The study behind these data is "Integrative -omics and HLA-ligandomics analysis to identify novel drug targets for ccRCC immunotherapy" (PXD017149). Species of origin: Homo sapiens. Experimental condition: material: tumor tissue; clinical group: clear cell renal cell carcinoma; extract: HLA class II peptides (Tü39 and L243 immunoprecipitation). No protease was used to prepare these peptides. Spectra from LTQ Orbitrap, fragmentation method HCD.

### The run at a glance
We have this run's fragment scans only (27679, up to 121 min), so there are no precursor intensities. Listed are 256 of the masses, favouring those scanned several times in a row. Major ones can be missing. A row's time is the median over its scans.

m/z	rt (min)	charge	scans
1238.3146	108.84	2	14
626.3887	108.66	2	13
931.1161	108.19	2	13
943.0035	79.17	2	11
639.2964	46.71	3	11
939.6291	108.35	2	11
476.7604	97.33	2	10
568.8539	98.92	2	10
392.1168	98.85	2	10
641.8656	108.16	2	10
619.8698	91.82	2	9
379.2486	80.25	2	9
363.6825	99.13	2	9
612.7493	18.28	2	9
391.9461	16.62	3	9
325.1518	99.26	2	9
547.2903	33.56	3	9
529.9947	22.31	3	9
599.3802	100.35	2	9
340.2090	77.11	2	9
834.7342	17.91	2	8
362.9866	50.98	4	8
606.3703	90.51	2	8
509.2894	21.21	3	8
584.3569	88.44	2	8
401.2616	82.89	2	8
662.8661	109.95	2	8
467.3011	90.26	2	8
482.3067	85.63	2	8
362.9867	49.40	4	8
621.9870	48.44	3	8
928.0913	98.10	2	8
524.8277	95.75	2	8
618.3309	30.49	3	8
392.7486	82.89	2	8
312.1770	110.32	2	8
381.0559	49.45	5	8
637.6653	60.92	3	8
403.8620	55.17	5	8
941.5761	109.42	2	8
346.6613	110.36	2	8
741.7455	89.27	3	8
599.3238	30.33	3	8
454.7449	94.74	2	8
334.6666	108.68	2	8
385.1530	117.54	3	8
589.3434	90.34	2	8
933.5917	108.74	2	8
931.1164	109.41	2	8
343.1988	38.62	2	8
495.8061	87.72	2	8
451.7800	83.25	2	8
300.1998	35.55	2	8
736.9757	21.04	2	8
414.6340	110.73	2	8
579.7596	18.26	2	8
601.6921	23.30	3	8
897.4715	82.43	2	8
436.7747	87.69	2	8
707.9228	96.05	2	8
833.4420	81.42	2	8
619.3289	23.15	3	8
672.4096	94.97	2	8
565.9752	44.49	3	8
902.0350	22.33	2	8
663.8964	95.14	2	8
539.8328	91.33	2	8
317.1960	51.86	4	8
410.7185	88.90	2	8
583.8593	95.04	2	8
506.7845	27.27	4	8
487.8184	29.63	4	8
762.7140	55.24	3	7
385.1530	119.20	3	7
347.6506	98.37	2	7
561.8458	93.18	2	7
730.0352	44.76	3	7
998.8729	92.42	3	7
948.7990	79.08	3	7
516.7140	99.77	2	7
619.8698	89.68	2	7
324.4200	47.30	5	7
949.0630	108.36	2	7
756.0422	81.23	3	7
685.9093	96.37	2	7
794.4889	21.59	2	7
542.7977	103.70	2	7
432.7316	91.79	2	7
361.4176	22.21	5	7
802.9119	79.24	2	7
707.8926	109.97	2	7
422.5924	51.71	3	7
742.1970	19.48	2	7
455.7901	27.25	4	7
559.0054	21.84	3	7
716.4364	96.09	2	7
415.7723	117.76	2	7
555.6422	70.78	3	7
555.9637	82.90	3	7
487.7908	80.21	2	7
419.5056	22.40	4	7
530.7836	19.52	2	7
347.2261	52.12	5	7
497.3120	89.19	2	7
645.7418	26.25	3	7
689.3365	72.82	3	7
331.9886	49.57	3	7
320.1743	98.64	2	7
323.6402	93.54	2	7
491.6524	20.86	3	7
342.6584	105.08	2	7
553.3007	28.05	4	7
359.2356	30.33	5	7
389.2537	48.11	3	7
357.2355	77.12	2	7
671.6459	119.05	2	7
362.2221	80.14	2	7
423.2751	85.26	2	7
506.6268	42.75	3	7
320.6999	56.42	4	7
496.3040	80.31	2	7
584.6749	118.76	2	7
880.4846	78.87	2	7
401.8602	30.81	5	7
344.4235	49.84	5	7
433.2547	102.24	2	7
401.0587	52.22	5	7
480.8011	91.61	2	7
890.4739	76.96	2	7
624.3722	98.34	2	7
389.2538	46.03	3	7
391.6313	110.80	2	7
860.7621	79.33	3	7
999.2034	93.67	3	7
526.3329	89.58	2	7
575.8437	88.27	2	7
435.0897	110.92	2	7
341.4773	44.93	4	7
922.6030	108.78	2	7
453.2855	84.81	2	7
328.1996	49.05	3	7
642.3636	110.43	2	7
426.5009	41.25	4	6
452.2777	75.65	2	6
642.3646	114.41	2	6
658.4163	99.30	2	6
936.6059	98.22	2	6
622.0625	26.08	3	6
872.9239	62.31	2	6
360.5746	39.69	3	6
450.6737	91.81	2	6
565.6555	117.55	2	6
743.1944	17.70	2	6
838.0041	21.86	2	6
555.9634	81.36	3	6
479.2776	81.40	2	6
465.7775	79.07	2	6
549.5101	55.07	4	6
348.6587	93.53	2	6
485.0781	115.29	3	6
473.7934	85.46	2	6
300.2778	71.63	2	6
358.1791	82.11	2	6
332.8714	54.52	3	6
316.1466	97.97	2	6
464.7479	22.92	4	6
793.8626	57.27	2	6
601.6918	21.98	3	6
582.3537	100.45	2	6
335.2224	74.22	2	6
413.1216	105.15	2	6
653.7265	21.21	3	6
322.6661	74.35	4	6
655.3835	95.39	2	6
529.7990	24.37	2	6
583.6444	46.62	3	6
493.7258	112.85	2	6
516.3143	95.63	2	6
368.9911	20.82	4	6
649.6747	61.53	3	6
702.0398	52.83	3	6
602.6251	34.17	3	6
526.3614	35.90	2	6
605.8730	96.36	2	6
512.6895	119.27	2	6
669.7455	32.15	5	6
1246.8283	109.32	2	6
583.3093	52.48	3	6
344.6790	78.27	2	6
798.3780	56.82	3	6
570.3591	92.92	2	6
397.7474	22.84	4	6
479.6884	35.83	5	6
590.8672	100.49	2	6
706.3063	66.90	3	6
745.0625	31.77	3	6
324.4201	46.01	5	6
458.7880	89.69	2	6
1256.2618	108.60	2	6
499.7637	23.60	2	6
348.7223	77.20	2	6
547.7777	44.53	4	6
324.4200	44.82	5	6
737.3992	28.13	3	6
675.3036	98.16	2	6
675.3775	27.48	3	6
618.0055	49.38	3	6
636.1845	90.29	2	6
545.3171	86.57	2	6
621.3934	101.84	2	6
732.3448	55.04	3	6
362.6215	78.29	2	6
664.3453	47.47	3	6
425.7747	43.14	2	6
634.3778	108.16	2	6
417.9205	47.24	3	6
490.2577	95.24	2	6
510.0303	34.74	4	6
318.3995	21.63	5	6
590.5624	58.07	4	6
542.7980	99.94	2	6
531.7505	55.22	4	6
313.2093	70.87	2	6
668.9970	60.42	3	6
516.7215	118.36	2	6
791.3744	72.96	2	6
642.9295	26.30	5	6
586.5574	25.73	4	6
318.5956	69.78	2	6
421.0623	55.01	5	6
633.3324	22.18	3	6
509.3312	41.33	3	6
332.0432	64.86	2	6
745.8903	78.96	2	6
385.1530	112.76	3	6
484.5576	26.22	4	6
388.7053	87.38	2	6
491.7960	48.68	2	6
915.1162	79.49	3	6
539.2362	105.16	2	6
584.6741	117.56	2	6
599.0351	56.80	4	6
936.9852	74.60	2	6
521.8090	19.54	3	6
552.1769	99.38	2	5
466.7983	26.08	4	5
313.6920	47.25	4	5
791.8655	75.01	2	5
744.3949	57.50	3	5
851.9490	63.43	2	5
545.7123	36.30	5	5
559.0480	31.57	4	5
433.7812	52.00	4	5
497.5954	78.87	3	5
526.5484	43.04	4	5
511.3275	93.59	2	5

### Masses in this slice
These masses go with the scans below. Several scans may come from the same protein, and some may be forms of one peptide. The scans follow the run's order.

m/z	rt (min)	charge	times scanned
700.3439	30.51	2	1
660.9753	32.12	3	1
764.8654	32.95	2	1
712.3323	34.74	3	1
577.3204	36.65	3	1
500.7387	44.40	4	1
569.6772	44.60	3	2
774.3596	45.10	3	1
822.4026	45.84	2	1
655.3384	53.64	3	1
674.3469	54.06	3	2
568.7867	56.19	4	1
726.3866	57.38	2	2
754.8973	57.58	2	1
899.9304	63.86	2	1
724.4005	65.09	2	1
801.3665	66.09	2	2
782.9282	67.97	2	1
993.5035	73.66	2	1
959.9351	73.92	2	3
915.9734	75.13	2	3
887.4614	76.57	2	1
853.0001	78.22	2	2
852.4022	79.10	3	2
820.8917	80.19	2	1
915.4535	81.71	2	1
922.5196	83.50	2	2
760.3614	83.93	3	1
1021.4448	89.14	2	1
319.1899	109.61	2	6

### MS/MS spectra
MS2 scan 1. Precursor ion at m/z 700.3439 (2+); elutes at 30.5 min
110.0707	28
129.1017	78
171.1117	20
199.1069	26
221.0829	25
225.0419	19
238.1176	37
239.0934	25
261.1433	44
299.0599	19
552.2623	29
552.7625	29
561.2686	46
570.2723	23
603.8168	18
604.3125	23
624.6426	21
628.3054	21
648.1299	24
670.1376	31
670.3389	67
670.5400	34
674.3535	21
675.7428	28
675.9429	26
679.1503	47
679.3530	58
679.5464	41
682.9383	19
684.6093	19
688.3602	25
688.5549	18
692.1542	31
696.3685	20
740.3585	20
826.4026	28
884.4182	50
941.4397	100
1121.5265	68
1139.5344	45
Proposed peptide: GAQGPKGGSGSGPTIE (90%)
Annotation:
y2	261.1433
b9	740.3585
b11	884.4182
b12	941.4397
b14	1139.5344
b14++	570.2723
b14-H2O	1121.5265
b14-H2O++	561.2686

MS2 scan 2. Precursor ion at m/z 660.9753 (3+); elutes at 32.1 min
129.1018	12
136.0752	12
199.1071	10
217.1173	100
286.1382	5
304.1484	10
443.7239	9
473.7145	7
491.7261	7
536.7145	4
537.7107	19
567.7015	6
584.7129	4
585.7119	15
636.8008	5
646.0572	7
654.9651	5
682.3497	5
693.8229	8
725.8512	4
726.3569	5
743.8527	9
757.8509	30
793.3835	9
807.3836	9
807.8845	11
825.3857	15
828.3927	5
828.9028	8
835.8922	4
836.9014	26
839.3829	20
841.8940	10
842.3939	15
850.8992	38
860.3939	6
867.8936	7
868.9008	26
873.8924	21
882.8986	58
Proposed peptide: VPERAESRAM(ox)ENQYSPT (90%)
Annotation:
y2	217.1173
y3	304.1484
b6	682.3497
b11++	636.8008
b12++	693.8229
b13++	757.8509
b14++	839.3829
b15++	882.8986
y2-H2O	199.1071
y3-H2O	286.1382
b15-H2O++	873.8924
prec-H2O+++	654.9651
imm. Y	136.0752

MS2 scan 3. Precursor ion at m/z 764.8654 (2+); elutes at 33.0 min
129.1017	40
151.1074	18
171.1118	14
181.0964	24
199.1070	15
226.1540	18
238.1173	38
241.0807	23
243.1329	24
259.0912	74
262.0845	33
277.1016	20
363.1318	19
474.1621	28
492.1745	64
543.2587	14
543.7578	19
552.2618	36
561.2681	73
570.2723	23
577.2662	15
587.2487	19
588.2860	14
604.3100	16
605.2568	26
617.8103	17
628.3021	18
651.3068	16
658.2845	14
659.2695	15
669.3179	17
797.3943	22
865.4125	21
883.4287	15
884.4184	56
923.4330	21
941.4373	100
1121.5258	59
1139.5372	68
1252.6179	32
Against scan 1, the neutral mass is about 129.04 Da heavier. Recurring here: that scan's b11, b12, b14 and b14++.
Proposed peptide: GAQGPKGGSGSGPTIEE (90%)
Annotation:
y2	277.1016
y5	588.2860
b11	884.4184
b12	941.4373
b14	1139.5372
b14++	570.2723
b15	1252.6179
y2-H2O	259.0912
b12-H2O	923.4330
b14-H2O	1121.5258
b14-H2O++	561.2681
b15-H2O++	617.8103
PT-CO internal	171.1118
PT-H2O internal	181.0964
PT internal	199.1070
PK internal	226.1540
IE internal	243.1329

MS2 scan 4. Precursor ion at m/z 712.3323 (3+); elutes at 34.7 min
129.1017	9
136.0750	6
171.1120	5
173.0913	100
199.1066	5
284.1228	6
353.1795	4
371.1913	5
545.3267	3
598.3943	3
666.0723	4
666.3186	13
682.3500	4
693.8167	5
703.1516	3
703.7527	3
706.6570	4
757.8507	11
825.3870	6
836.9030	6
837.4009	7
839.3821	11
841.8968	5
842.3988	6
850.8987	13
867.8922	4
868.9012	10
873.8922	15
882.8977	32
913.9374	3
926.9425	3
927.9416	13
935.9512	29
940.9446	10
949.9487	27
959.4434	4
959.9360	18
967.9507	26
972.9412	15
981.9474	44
Against scan 2, this peptide measures about 154.07 Da heavier. Shared peaks include scan 2's b6, b12++, b13++, b14++ and b15++. Moved by the same mass: scan 2's y2 to 371.1913 (y4 here).
Proposed peptide: VPERAESRAM(ox)ENQYSPTPG (90%)
Annotation:
y2	173.0913
y4	371.1913
b6	682.3500
b12++	693.8167
b13++	757.8507
b14++	839.3821
b15++	882.8977
b17++	981.9474
y4-H2O	353.1795
b15-H2O++	873.8922
b17-H2O++	972.9412
prec-NH3+++	706.6570
PT-CO internal	171.1120
PT internal	199.1066
imm. Y	136.0750

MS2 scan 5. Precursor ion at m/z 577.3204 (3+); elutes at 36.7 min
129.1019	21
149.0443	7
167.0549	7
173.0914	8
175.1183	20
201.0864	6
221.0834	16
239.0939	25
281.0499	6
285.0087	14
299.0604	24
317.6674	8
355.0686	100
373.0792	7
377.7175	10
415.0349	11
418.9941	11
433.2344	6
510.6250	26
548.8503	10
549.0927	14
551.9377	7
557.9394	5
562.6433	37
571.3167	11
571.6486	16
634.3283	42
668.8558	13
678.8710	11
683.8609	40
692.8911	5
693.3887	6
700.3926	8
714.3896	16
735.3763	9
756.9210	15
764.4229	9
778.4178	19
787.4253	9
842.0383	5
Proposed peptide: AEQLRRQLTPYAQR (99%)
Annotation:
y1	175.1183
y5	634.3283
y5++	317.6674
y6	735.3763
y12+++	510.6250
b2	201.0864
b6++	377.7175
b11++	678.8710
b12++	714.3896
b13++	778.4178
y11-NH3++	692.8911
y12-NH3++	756.9210
b7-NH3++	433.2344
a2	173.0914
prec-H2O+++	571.3167
prec-H2O+++ isotope	571.6486
y11-NH3++ isotope	693.3887

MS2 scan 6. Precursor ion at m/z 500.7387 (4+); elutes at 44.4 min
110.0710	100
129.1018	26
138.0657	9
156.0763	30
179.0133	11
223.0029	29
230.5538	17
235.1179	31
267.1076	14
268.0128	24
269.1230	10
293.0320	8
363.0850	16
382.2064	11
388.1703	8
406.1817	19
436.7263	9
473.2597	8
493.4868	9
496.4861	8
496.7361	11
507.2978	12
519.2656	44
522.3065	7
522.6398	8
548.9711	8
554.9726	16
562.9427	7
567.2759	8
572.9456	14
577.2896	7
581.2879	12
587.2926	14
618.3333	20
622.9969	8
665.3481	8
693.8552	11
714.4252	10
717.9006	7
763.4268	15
Proposed peptide: no confident match

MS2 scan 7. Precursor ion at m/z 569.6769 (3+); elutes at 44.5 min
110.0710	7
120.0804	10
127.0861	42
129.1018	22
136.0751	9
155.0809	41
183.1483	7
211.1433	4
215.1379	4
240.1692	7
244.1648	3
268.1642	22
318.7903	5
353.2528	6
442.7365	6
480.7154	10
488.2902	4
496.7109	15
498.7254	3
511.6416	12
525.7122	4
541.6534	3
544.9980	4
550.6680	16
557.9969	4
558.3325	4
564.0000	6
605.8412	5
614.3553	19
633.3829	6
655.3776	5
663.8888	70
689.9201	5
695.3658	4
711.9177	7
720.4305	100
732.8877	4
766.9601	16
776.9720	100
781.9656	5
Proposed peptide: GPLIVHKRSRFIQVG (90%)
Annotation:
y10++	614.3553
y11++	663.8888
y12++	720.4305
y13++	776.9720
y14+++	550.6680
b2	155.0809
b3	268.1642
b13++	766.9601
y10-NH3++	605.8412
y11-NH3++	655.3776
y12-NH3++	711.9177
a2	127.0861
a3	240.1692
prec-NH3+++	564.0000
PL-CO internal	183.1483
PL internal	211.1433
imm. H	110.0710
imm. F	120.0804

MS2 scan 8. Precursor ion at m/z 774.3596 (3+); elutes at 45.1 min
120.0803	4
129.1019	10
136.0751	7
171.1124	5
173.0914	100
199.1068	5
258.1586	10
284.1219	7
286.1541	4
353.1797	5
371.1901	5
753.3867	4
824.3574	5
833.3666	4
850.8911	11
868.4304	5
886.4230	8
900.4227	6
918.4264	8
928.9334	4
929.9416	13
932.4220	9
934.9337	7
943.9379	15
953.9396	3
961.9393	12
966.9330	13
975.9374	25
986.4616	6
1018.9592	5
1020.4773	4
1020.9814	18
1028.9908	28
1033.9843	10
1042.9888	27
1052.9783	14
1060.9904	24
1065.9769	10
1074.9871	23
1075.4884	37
Compared with scan 4, this peptide measures about 186.08 Da heavier. The peaks in common include that scan's y2 and y4. Shifted by that mass, divided by the ion's charge: that scan's b6 to 868.4304 (b7 here), b13++ to 850.8911 (b14++ here), b14++ to 932.4220 (b15++ here), b15++ to 975.9374 (b16++ here), b17++ to 1074.9871 (b18++ here).
Proposed peptide: WVPERAESRAM(ox)ENQYSPTPG (90%)
Annotation:
y2	173.0914
y4	371.1901
b2	286.1541
b7	868.4304
b14++	850.8911
b15++	932.4220
b16++	975.9374
b18++	1074.9871
y4-H2O	353.1797
b16-H2O++	966.9330
b18-H2O++	1065.9769
a2	258.1586
PT-CO internal	171.1124
PT internal	199.1068
imm. Y	136.0751
b18++ isotope	1075.4884

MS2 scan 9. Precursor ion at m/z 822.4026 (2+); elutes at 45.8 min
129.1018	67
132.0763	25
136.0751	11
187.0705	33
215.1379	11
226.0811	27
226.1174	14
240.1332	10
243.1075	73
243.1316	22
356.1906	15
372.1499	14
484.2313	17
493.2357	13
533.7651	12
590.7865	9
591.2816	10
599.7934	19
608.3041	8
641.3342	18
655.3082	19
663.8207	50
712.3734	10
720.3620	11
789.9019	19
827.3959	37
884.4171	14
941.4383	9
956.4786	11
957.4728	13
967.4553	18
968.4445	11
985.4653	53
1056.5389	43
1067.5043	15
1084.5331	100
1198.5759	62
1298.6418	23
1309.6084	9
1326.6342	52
Proposed peptide: NQELRADGTVNQIEG (99%)
Annotation:
b2	243.1075
b3	372.1499
b5	641.3342
b6	712.3734
b7	827.3959
b8	884.4171
b9	985.4653
b9++	493.2357
b10	1084.5331
b11	1198.5759
b11++	599.7934
b12	1326.6342
b12++	663.8207
b13++	720.3620
y2-H2O	187.0705
b2-NH3	226.0811
b9-H2O	967.4553
b9-NH3	968.4445
b9-H2O++	484.2313
b10-NH3	1067.5043
b10-H2O++	533.7651
b11-H2O++	590.7865
b11-NH3++	591.2816
b12-NH3	1309.6084
b12-NH3++	655.3082
a9	957.4728
a10	1056.5389
a12	1298.6418
EL-CO internal	215.1379
EL internal	243.1316
NQI internal	356.1906

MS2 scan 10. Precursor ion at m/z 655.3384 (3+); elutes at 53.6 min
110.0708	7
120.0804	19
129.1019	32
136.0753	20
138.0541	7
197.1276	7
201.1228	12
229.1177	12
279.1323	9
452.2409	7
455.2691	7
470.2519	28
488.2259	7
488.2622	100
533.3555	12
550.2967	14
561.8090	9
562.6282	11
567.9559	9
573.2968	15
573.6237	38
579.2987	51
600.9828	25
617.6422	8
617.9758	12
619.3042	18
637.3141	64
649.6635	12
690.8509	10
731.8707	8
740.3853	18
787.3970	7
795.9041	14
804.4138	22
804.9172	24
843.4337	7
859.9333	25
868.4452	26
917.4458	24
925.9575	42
Proposed peptide: LDQQVEEFRRRVEPY (99%)
Annotation:
y2	279.1323
y8++	561.8090
y10++	690.8509
y11++	740.3853
y12++	804.4138
y13++	868.4452
y13+++	579.2987
y14++	925.9575
y14+++	617.6422
b2	229.1177
b13++	843.4337
y11-NH3++	731.8707
y12-NH3++	795.9041
y13-NH3++	859.9333
y14-NH3++	917.4458
a2	201.1228
prec-NH3+++	649.6635
imm. F	120.0804
imm. Y	136.0753
y14+++ isotope	617.9758
y12++ isotope	804.9172

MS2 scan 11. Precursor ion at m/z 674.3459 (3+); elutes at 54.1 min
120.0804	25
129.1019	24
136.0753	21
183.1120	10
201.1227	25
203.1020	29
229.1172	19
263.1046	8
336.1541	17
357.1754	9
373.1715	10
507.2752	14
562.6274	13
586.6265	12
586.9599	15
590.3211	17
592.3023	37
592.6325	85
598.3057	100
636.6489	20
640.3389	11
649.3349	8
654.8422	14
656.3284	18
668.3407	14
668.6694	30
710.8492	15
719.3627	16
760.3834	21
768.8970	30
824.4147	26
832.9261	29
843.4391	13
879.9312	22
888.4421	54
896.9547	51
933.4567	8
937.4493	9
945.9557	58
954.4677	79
Compared with scan 10, the neutral mass is about 57.02 Da heavier. Recurring here: scan 10's b2 and b13++. Moved by the same mass, divided by the ion's charge: scan 10's y2 to 336.1541 (y3 here), y8++ to 590.3211 (y9++ here), y10++ to 719.3627 (y11++ here), y11++ to 768.8970 (y12++ here), y12++ to 832.9261 (y13++ here).
Proposed peptide: LDQQVEEFRRRVEPYG (99%)
Annotation:
y3	336.1541
y9++	590.3211
y10++	654.8422
y11++	719.3627
y12++	768.8970
y13++	832.9261
y14++	896.9547
y14+++	598.3057
y15++	954.4677
y15+++	636.6489
b2	229.1172
b3	357.1754
b13++	843.4391
y11-NH3++	710.8492
y12-NH3++	760.3834
y13-NH3++	824.4147
y14-NH3++	888.4421
y15-NH3++	945.9557
a2	201.1227
prec-H2O+++	668.3407
prec-NH3+++	668.6694
imm. F	120.0804
imm. Y	136.0753

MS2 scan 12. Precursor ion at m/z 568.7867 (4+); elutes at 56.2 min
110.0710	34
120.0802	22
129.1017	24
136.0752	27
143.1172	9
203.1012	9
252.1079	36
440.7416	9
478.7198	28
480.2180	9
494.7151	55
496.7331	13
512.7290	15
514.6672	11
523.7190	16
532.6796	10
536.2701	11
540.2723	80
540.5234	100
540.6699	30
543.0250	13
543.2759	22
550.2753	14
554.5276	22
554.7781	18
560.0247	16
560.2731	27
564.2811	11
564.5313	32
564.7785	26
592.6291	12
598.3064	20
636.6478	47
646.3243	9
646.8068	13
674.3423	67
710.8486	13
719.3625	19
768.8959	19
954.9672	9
Compared with scan 11, the neutral mass is about 251.10 Da heavier. Recurring here: scan 11's y11++, y12++, y14+++ and y15+++. Shifted by that mass: that scan's b2 to 480.2180 (b5 here).
Proposed peptide: GGHLDQQVEEFRRRVEPYG (90%)
Annotation:
y11++	719.3625
y12++	768.8959
y14+++	598.3064
y15+++	636.6478
y16+++	674.3423
y17++++	540.2723
y18++++	554.5276
b3	252.1079
b5	480.2180
b16+++	646.3243
y11-NH3++	710.8486
prec-H2O++++	564.2811
prec-NH3++++	564.5313
imm. H	110.0710
imm. F	120.0802
imm. Y	136.0752
y17++++ isotope	540.5234
y18++++ isotope	554.7781
prec-NH3++++ isotope	564.7785

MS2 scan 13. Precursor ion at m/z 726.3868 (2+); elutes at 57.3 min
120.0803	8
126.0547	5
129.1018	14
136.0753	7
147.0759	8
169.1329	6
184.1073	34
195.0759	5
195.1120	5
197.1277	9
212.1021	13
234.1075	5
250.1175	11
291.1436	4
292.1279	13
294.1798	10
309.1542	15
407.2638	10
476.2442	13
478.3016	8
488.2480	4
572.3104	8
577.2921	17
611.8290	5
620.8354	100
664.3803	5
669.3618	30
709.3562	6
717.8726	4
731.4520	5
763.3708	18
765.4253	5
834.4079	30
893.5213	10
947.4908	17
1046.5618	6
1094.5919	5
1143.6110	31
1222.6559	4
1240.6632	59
Proposed peptide: NPPPVIAWTKGGSQ (99%)
Annotation:
y1	147.0759
y2	234.1075
y5	476.2442
y6	577.2921
y7	763.3708
y8	834.4079
y9	947.4908
y10	1046.5618
y11	1143.6110
y11++	572.3104
y12	1240.6632
y12++	620.8354
y13++	669.3618
b2	212.1021
b3	309.1542
y12-H2O	1222.6559
y12-H2O++	611.8290
b2-NH3	195.0759
b3-H2O	291.1436
b3-NH3	292.1279
b5-NH3	488.2480
a2	184.1073
prec-NH3++	717.8726
PV-CO internal	169.1329
PP internal	195.1120
PV internal	197.1277
PPV internal	294.1798
PPVI internal	407.2638
PPVIA internal	478.3016
PPVIAW internal	664.3803

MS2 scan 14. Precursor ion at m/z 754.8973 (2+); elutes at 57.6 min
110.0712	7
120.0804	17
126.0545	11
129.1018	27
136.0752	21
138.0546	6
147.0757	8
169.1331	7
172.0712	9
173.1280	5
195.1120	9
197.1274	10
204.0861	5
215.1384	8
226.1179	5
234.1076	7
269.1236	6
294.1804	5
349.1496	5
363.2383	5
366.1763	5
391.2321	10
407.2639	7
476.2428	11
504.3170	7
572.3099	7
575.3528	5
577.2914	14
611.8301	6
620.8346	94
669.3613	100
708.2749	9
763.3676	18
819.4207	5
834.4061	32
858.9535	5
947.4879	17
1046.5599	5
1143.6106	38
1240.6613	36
Relative to scan 13, the neutral mass is about 57.02 Da heavier. The peaks in common include that scan's y8, y9, y10, y11, y11++, y12, y12++ and y13++. Moved by the same mass: that scan's b2 to 269.1236 (b3 here), b3 to 366.1763 (b4 here).
Proposed peptide: GNPPPVIAWTKGGSQ (99%)
Annotation:
y1	147.0757
y2	234.1076
y5	476.2428
y6	577.2914
y7	763.3676
y8	834.4061
y9	947.4879
y10	1046.5599
y11	1143.6106
y11++	572.3099
y12	1240.6613
y12++	620.8346
y13++	669.3613
b2	172.0712
b3	269.1236
b4	366.1763
y12-H2O++	611.8301
b4-NH3	349.1496
PV-CO internal	169.1331
PP internal	195.1120
PV internal	197.1274
PPV internal	294.1804
PPPV internal	391.2321
PPVI internal	407.2639
PPPVI internal	504.3170
PPPVIA internal	575.3528

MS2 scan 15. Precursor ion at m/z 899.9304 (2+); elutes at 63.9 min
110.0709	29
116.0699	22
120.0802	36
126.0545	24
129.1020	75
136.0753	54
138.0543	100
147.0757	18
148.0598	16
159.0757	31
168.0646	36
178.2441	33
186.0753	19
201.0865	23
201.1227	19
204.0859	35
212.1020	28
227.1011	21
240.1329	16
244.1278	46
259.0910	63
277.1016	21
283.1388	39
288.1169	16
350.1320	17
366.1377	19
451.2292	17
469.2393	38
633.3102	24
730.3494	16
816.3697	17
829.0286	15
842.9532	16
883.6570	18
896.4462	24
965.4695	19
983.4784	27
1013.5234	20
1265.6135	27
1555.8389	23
Proposed peptide: AKYADFSISPNAVSAEE (90%)
Annotation:
y1	148.0598
y2	277.1016
y8	816.3697
b8	896.4462
b9	983.4784
b12	1265.6135
b12++	633.3102
y2-H2O	259.0910
b9-H2O	965.4695
PNA internal	283.1388
SAE internal	288.1169
YAD internal	350.1320
PNAVS internal	469.2393
imm. F	120.0802
imm. Y	136.0753

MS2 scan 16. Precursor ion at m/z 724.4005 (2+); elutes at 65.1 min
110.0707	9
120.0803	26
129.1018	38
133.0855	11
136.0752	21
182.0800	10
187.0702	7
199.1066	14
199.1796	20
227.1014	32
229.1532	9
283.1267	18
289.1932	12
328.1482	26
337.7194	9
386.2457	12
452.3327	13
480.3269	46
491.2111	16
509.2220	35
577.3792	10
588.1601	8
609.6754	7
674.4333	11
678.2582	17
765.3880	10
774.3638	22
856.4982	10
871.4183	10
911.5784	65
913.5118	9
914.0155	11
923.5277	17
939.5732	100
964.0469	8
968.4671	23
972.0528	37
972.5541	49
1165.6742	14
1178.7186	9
Proposed peptide: RIPLPPPPAPETY (99%)
Annotation:
y1	182.0800
y2	283.1267
y4	509.2220
y7	774.3638
y8	871.4183
y9	968.4671
b4	480.3269
b5	577.3792
b6	674.4333
b6++	337.7194
b7++	386.2457
b9	939.5732
b11	1165.6742
y4-H2O	491.2111
a4	452.3327
a9	911.5784
PE-CO internal	199.1066
PE internal	227.1014
PET internal	328.1482
imm. Y	136.0752

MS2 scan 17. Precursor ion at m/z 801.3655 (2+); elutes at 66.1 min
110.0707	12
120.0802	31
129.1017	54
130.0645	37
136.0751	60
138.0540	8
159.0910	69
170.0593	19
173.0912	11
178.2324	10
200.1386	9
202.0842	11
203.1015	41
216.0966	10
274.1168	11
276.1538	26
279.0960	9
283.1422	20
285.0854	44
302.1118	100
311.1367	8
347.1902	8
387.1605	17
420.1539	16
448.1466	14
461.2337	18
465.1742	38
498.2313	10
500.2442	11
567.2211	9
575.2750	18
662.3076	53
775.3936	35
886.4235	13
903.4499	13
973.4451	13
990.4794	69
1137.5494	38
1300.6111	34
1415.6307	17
Proposed peptide: WDYFSQLSNNAKE (99%)
Annotation:
y2	276.1538
y3	347.1902
y4	461.2337
y5	575.2750
y6	662.3076
y7	775.3936
y8	903.4499
y9	990.4794
y10	1137.5494
y11	1300.6111
y12	1415.6307
b2	302.1118
b3	465.1742
y8-NH3	886.4235
y9-NH3	973.4451
a2	274.1168
AK internal	200.1386
SQ internal	216.0966
DY internal	279.0960
YF-CO internal	283.1422
YF internal	311.1367
SNNA internal	387.1605
imm. F	120.0802
imm. Y	136.0751
imm. W	159.0910

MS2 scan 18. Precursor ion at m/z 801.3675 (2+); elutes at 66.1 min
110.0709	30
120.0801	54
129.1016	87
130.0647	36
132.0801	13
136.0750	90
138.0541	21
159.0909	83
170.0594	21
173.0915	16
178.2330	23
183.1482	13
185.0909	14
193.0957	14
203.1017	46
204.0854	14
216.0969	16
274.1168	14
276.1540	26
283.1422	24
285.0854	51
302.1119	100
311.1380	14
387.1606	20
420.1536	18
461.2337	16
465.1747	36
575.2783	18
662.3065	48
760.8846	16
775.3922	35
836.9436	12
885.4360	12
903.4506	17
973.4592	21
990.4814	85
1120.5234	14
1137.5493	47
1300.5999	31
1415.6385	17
Same precursor as scan 17 and at about the same time. Shared peaks include that scan's y4, y5, y6, y7, y8, y9, y10 and y12.
Proposed peptide: WDYFSQLSNNAKE (99%)
Annotation:
y2	276.1540
y4	461.2337
y5	575.2783
y6	662.3065
y7	775.3922
y8	903.4506
y9	990.4814
y10	1137.5493
y12	1415.6385
b2	302.1119
b3	465.1747
y8-H2O	885.4360
y9-NH3	973.4592
y10-NH3	1120.5234
a2	274.1168
SQ internal	216.0969
YF-CO internal	283.1422
YF internal	311.1380
SNNA internal	387.1606
imm. F	120.0801
imm. Y	136.0750
imm. W	159.0909

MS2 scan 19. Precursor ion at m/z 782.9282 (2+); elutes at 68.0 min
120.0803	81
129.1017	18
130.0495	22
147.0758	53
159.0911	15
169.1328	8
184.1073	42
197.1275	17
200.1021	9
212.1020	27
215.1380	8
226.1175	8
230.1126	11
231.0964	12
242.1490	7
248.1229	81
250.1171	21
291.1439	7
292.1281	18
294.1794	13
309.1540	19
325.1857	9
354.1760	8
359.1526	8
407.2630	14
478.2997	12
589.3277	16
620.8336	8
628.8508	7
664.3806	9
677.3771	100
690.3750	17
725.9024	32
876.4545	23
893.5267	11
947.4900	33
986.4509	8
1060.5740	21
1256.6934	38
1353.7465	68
Relative to scan 13, this peptide measures about 113.08 Da heavier. Shared peaks include that scan's b2 and b3. Moved by the same mass: scan 13's y5 to 589.3277 (y6 here), y6 to 690.3750 (y7 here), y7 to 876.4545 (y8 here), y8 to 947.4900 (y9 here), y9 to 1060.5740 (y10 here).
Proposed peptide: NPPPVIAWTKGGSQL (99%)
Annotation:
y6	589.3277
y7	690.3750
y8	876.4545
y9	947.4900
y10	1060.5740
y12	1256.6934
y12++	628.8508
y13	1353.7465
y13++	677.3771
y14++	725.9024
b2	212.1020
b3	309.1540
y2-H2O	242.1490
b3-H2O	291.1439
b3-NH3	292.1281
a2	184.1073
PV-CO internal	169.1328
PV internal	197.1275
PPV internal	294.1794
PPVI internal	407.2630
PPVIA internal	478.2997
PPVIAW internal	664.3806
imm. W	159.0911

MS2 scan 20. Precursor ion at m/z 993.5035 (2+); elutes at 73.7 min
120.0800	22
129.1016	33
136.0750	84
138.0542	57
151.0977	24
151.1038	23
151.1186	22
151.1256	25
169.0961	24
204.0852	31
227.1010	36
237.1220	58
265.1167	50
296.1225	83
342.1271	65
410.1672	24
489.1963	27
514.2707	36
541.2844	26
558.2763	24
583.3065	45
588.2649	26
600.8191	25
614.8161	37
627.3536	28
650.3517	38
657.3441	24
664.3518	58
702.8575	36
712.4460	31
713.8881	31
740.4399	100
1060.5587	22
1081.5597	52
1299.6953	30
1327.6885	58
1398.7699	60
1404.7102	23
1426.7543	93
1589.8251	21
Proposed peptide: RNKDLLPEDFVVYTYN (99%)
Annotation:
y2	296.1225
b4	514.2707
b5	627.3536
b6	740.4399
b9	1081.5597
b9++	541.2844
b10++	614.8161
b11	1327.6885
b11++	664.3518
b12	1426.7543
b12++	713.8881
b13	1589.8251
a6	712.4460
a11	1299.6953
a12	1398.7699
PE internal	227.1010
YT-CO internal	237.1220
YT internal	265.1167
PED internal	342.1271
PEDF internal	489.1963
PEDFV internal	588.2649
imm. F	120.0800
imm. Y	136.0750

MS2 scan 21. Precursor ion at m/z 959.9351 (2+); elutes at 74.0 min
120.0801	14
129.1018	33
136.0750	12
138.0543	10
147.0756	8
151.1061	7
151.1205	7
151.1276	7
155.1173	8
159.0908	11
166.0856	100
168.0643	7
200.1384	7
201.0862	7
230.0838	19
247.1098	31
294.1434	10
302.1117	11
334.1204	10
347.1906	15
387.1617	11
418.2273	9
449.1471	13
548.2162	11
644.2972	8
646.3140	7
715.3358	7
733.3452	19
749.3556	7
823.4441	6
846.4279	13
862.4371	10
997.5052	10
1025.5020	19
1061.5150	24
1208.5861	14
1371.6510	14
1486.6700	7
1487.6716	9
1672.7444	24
Proposed peptide: VM(ox)WDYFSQLSNNAKEA (99%)
Annotation:
y3	347.1906
y4	418.2273
y6	646.3140
y7	733.3452
y8	846.4279
y10	1061.5150
y11	1208.5861
y12	1371.6510
y13	1486.6700
y14	1672.7444
b2	247.1098
b4	548.2162
y2-H2O	201.0862
y7-H2O	715.3358
AK internal	200.1384
WD internal	302.1117
M(ox)W internal	334.1204
SNNA internal	387.1617
M(ox)WD internal	449.1471
imm. F	120.0801
imm. Y	136.0750
imm. W	159.0908
y13 isotope	1487.6716

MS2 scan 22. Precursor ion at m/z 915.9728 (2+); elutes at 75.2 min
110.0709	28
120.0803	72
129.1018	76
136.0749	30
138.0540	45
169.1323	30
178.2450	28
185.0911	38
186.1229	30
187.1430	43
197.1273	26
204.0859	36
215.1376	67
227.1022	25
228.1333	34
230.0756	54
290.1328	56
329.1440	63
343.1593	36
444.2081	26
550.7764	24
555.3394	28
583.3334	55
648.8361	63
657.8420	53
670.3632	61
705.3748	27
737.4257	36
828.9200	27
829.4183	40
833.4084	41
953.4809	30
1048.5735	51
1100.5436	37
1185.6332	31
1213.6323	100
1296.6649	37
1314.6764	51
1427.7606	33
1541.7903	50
Proposed peptide: GKFHISPEGFLTINDVG (99%)
Annotation:
y3	290.1328
b2	186.1229
b5	583.3334
b6	670.3632
b9	953.4809
b10	1100.5436
b10++	550.7764
b11	1213.6323
b12	1314.6764
b12++	657.8420
b13	1427.7606
b14	1541.7903
b15++	828.9200
b12-H2O	1296.6649
b12-H2O++	648.8361
b13-H2O++	705.3748
a5	555.3394
a11	1185.6332
SP internal	185.0911
LT-CO internal	187.1430
LT-H2O internal	197.1273
LT internal	215.1376
PE internal	227.1022
IN internal	228.1333
ND internal	230.0756
NDV internal	329.1440
IND internal	343.1593
TIND internal	444.2081
imm. H	110.0709
imm. F	120.0803
b15++ isotope	829.4183

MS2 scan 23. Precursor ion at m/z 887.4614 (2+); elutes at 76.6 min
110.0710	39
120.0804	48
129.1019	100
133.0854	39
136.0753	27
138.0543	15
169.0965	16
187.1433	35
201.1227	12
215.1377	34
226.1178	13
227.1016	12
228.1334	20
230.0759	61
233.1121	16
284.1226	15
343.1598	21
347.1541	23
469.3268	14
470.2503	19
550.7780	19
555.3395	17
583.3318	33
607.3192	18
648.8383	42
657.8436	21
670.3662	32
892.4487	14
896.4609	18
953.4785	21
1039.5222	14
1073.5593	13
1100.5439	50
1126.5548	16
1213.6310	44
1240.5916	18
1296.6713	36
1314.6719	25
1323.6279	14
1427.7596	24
Relative to scan 22, the neutral mass is about 57.02 Da lighter. Recurring here: scan 22's b6, b9, b10, b10++, b11, b12, b12++ and b13. Shifted by that mass: that scan's y3 to 233.1121 (y2 here).
Proposed peptide: GKFHISPEGFLTINDV (99%)
Annotation:
y2	233.1121
y3	347.1541
b4	470.2503
b5	583.3318
b6	670.3662
b8	896.4609
b9	953.4785
b10	1100.5439
b10++	550.7780
b11	1213.6310
b11++	607.3192
b12	1314.6719
b12++	657.8436
b13	1427.7596
b2-NH3	169.0965
b12-H2O	1296.6713
b12-H2O++	648.8383
a5	555.3395
LT-CO internal	187.1433
IS internal	201.1227
LT internal	215.1377
PE internal	227.1016
IN internal	228.1334
ND internal	230.0759
PEG internal	284.1226
IND internal	343.1598
imm. H	110.0710
imm. F	120.0804

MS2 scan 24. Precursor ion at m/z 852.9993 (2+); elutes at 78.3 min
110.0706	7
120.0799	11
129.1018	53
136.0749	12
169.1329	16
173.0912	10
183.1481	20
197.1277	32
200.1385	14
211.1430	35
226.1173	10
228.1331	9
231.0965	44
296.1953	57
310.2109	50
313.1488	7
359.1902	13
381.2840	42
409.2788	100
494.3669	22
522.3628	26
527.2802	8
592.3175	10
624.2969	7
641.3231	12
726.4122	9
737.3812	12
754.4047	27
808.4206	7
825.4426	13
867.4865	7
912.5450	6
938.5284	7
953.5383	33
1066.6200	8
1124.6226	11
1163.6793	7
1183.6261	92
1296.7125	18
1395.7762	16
Proposed peptide: LPVVLPQSTLNLAKPD (90%)
Annotation:
y2	231.0965
y3	359.1902
y11	1183.6261
y11++	592.3175
y12	1296.7125
y13	1395.7762
b2	211.1430
b3	310.2109
b4	409.2788
b5	522.3628
a2	183.1481
a4	381.2840
a5	494.3669
PV-CO internal	169.1329
PV internal	197.1277
AK internal	200.1385
PQ internal	226.1173
LN internal	228.1331
PVV internal	296.1953
PQS internal	313.1488
PQSTL internal	527.2802
PQSTLN internal	641.3231

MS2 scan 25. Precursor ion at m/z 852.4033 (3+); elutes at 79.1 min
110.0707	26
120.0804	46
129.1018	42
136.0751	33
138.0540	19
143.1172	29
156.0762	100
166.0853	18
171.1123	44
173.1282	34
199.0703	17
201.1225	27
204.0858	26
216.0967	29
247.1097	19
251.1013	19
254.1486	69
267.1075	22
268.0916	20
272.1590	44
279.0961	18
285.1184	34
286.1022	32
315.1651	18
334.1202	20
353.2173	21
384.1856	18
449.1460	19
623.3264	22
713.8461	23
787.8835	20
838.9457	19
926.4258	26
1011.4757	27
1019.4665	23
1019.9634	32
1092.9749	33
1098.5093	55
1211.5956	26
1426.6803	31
Proposed peptide: VATVM(ox)WDYFSQLSNNAKEAVEH (99%)
Annotation:
y1	156.0762
y2	285.1184
y3	384.1856
y9	1011.4757
y10	1098.5093
y11	1211.5956
y13	1426.6803
y13++	713.8461
y16++	926.4258
y17++	1019.4665
y18++	1092.9749
b2	171.1123
b3	272.1590
y2-H2O	267.1075
b3-H2O	254.1486
b4-H2O	353.2173
a2	143.1172
TV-CO internal	173.1282
TV internal	201.1225
SQ internal	216.0967
VM(ox) internal	247.1097
DY-CO internal	251.1013
DY internal	279.0961
LSN internal	315.1651
M(ox)W internal	334.1202
M(ox)WD internal	449.1460
imm. H	110.0707
imm. F	120.0804
imm. Y	136.0751
y17++ isotope	1019.9634

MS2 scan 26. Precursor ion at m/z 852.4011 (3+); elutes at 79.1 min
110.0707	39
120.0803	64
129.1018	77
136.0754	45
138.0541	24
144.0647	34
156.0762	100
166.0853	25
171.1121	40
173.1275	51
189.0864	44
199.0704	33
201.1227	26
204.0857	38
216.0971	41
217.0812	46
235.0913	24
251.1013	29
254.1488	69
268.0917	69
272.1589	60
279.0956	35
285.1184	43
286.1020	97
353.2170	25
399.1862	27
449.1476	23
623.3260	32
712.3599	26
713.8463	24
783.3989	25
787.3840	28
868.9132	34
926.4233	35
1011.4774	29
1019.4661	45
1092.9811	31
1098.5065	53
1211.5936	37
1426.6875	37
Same precursor as scan 25 and at about the same time. The peaks in common include that scan's y9, y10, y11, y13, y13++, y16++, y17++ and y18++.
Proposed peptide: VATVM(ox)WDYFSQLSNNAKEAVEH (99%)
Annotation:
y1	156.0762
y2	285.1184
y6	712.3599
y7	783.3989
y9	1011.4774
y10	1098.5065
y11	1211.5936
y13	1426.6875
y13++	713.8463
y14++	787.3840
y15++	868.9132
y16++	926.4233
y17++	1019.4661
y18++	1092.9811
b2	171.1121
b3	272.1589
b3-H2O	254.1488
b4-H2O	353.2170
TV-CO internal	173.1275
TV internal	201.1227
SQ internal	216.0971
DY-CO internal	251.1013
DY internal	279.0956
M(ox)WD internal	449.1476
imm. H	110.0707
imm. F	120.0803
imm. Y	136.0754

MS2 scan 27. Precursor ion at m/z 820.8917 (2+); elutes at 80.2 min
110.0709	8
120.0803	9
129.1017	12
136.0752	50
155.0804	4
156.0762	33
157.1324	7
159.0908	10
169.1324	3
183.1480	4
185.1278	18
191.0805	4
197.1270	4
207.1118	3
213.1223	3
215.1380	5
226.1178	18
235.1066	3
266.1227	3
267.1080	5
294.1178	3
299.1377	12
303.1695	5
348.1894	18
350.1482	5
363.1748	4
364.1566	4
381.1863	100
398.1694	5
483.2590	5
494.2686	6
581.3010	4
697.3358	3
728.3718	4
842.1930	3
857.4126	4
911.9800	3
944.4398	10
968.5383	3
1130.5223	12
Proposed peptide: IAYYWSEFSIPQH (99%)
Annotation:
y1	156.0762
y3	381.1863
y4	494.2686
y5	581.3010
y6	728.3718
y7	857.4126
y8	944.4398
y9	1130.5223
b2	185.1278
b3	348.1894
b5	697.3358
y2-H2O	266.1227
y2-NH3	267.1080
y3-H2O	363.1748
y3-NH3	364.1566
a2	157.1324
AY-CO internal	207.1118
PQ internal	226.1178
AY internal	235.1066
YW internal	350.1482
AYY internal	398.1694
imm. H	110.0709
imm. F	120.0803
imm. Y	136.0752
imm. W	159.0908

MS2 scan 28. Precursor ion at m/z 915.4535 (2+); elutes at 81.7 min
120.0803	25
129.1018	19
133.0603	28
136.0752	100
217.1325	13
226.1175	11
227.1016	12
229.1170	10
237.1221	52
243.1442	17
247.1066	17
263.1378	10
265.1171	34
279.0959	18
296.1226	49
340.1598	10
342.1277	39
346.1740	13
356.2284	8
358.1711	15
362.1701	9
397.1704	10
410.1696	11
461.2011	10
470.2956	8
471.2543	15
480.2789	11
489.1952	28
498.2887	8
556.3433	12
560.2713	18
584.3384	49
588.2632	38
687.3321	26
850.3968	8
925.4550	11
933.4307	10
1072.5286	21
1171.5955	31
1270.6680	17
Against scan 20, this peptide measures about 156.10 Da lighter. Recurring here: that scan's y2. Moved by the same mass: scan 20's b4 to 358.1711 (b3 here), b5 to 471.2543 (b4 here), b6 to 584.3384 (b5 here), b9 to 925.4550 (b8 here), b11 to 1171.5955 (b10 here).
Proposed peptide: NKDLLPEDFVVYTYN (99%)
Annotation:
y1	133.0603
y2	296.1226
y3	397.1704
b2	243.1442
b3	358.1711
b4	471.2543
b5	584.3384
b8	925.4550
b9	1072.5286
b10	1171.5955
b11	1270.6680
y2-NH3	279.0959
b2-NH3	226.1175
b3-H2O	340.1598
a5	556.3433
PE internal	227.1016
DL internal	229.1170
YT-CO internal	237.1221
YT-H2O internal	247.1066
VY internal	263.1378
YT internal	265.1171
PED internal	342.1277
DFV internal	362.1701
KDLL internal	470.2956
PEDF internal	489.1952
PEDFV internal	588.2632
PEDFVV internal	687.3321
imm. F	120.0803
imm. Y	136.0752

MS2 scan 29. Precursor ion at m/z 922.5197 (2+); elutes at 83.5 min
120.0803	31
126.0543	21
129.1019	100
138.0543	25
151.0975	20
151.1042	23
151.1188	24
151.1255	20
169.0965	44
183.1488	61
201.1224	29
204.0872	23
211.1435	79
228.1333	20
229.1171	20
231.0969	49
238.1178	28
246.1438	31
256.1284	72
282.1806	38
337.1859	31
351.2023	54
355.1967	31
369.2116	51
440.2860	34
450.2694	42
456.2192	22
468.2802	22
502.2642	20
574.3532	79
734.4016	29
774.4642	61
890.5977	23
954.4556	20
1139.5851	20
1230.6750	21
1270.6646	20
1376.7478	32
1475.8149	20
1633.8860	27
Proposed peptide: LPASVFNNQVSLKSLNL (90%)
Annotation:
y2	246.1438
y5	574.3532
y7	774.4642
y12	1376.7478
y13	1475.8149
y15	1633.8860
b2	211.1435
b3	282.1806
b4	369.2116
b5	468.2802
b12	1270.6646
y2-H2O	228.1333
y2-NH3	229.1171
b4-H2O	351.2023
b5-H2O	450.2694
b9-NH3	954.4556
b11-H2O	1139.5851
b14-H2O++	734.4016
a2	183.1488
a5	440.2860
PA internal	169.0965
SL internal	201.1224
PAS-H2O internal	238.1178
PAS internal	256.1284
PASV internal	355.1967
NNQV internal	456.2192
PASVF internal	502.2642
imm. F	120.0803

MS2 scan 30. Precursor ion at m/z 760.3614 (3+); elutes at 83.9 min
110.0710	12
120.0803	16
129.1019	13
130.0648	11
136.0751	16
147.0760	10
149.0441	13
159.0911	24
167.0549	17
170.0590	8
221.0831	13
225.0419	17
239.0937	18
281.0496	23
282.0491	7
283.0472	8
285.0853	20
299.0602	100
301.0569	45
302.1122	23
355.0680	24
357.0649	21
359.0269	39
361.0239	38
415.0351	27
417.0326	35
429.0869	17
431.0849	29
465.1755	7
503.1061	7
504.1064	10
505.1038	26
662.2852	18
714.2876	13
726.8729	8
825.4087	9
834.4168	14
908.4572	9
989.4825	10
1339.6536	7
Against scan 18, the neutral mass is about 677.34 Da heavier. The peaks in common include scan 18's b2 and b3. Moved by the same mass: that scan's y6 to 1339.6536 (y12 here).
Proposed peptide: WDYFSQLSNNAKEAVEHLQ (90%)
Annotation:
y1	147.0760
y7	825.4087
y12	1339.6536
y13++	726.8729
y15++	834.4168
y17++	989.4825
b2	302.1122
b3	465.1755
imm. H	110.0710
imm. F	120.0803
imm. Y	136.0751
imm. W	159.0911

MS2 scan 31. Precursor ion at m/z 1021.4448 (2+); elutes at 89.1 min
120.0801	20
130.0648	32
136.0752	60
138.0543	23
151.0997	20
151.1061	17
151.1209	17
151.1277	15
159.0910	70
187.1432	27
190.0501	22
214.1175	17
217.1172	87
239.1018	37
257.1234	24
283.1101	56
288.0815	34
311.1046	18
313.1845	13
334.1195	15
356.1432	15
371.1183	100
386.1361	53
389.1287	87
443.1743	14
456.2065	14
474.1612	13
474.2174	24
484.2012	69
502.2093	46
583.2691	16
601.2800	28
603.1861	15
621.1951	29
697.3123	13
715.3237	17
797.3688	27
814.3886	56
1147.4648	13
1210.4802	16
Proposed peptide: DGDTIVNVQQIDDGWM(ox)YG (90%)
Annotation:
y2	239.1018
y3	386.1361
b3	288.0815
b4	389.1287
b5	502.2093
b6	601.2800
b7	715.3237
b8	814.3886
y10-H2O	1210.4802
b4-H2O	371.1183
b5-H2O	484.2012
b6-H2O	583.2691
b7-H2O	697.3123
b8-NH3	797.3688
a5	474.2174
VN internal	214.1175
QQ internal	257.1234
M(ox)Y-CO internal	283.1101
M(ox)Y internal	311.1046
VNV internal	313.1845
WM(ox) internal	334.1195
DDGW internal	474.1612
imm. Y	136.0752
imm. W	159.0910

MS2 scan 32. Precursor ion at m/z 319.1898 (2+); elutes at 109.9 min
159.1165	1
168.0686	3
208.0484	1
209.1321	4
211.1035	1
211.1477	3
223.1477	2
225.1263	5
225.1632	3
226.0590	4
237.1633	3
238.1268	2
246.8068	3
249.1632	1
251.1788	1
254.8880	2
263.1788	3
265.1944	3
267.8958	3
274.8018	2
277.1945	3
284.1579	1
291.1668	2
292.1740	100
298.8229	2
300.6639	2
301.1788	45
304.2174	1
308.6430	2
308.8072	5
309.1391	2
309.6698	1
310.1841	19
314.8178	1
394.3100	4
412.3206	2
Proposed peptide: no confident match

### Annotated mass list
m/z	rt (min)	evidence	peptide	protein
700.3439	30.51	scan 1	GAQGPKGGSGSGPTIE	HSPA1A
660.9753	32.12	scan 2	VPERAESRAM(ox)ENQYSPT	CD93
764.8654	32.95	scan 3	GAQGPKGGSGSGPTIEE	HSPA1A
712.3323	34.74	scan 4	VPERAESRAM(ox)ENQYSPTPG	CD93
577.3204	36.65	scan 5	AEQLRRQLTPYAQR	APOA4
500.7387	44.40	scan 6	unassigned	-
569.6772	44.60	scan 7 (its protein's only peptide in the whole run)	GPLIVHKRSRFIQVG	CFB (rests on one peptide)
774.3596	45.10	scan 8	WVPERAESRAM(ox)ENQYSPTPG	CD93
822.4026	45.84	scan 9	NQELRADGTVNQIEG	APOD
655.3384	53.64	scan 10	LDQQVEEFRRRVEPY	APOA4
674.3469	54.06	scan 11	LDQQVEEFRRRVEPYG	APOA4
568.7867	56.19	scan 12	GGHLDQQVEEFRRRVEPYG	APOA4
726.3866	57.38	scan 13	NPPPVIAWTKGGSQ	PXDN
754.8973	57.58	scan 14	GNPPPVIAWTKGGSQ	PXDN
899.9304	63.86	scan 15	AKYADFSISPNAVSAEE	MFAP4
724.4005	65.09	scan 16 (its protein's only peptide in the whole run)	RIPLPPPPAPETY	KHDRBS1 (rests on one peptide)
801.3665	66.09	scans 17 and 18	WDYFSQLSNNAKE	APOA4
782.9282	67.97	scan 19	NPPPVIAWTKGGSQL	PXDN
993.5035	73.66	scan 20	RNKDLLPEDFVVYTYN	ADAM9
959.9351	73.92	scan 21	VM(ox)WDYFSQLSNNAKEA	APOA4
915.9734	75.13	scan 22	GKFHISPEGFLTINDVG	PXDN
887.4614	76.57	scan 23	GKFHISPEGFLTINDV	PXDN
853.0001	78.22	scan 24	LPVVLPQSTLNLAKPD	PRSS23
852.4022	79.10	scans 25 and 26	VATVM(ox)WDYFSQLSNNAKEAVEH	APOA4
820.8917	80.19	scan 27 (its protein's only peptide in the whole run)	IAYYWSEFSIPQH	ST14 (rests on one peptide)
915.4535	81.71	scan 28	NKDLLPEDFVVYTYN	ADAM9
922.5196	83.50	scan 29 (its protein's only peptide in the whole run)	LPASVFNNQVSLKSLNL	TLR3 (rests on one peptide)
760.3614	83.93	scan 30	WDYFSQLSNNAKEAVEHLQ	APOA4
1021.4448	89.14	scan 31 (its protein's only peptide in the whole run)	DGDTIVNVQQIDDGWM(ox)YG	LASP1 (rests on one peptide)
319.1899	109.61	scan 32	unassigned	-

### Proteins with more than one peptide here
- Scans 1 and 3: 2 peptides of Heat shock 70 kDa protein 1A (HSPA1A, P0DMV8). These scans cover residues 623-639 of its 641 residues.
- Scans 2, 4 and 8: 3 peptides of Complement component C1q receptor (CD93, Q9NPY3). These scans cover residues 630-649 of its 652 residues.
- Scans 5, 10, 11, 12, 17, 18, 21, 25, 26 and 30: 8 peptides of Apolipoprotein A-IV (APOA4, P06727). These scans cover residues 27-50, 150-163 and 293-311 of its 396 residues.
- Scans 13, 14, 19, 22 and 23: 5 peptides of Peroxidasin homolog (PXDN, Q92626). These scans cover residues 458-473 and 569-585 of its 1479 residues.
- Scans 20 and 28: 2 peptides of Disintegrin and metalloproteinase domain-containing protein 9 (ADAM9, Q13443). These scans cover residues 83-98 of its 819 residues.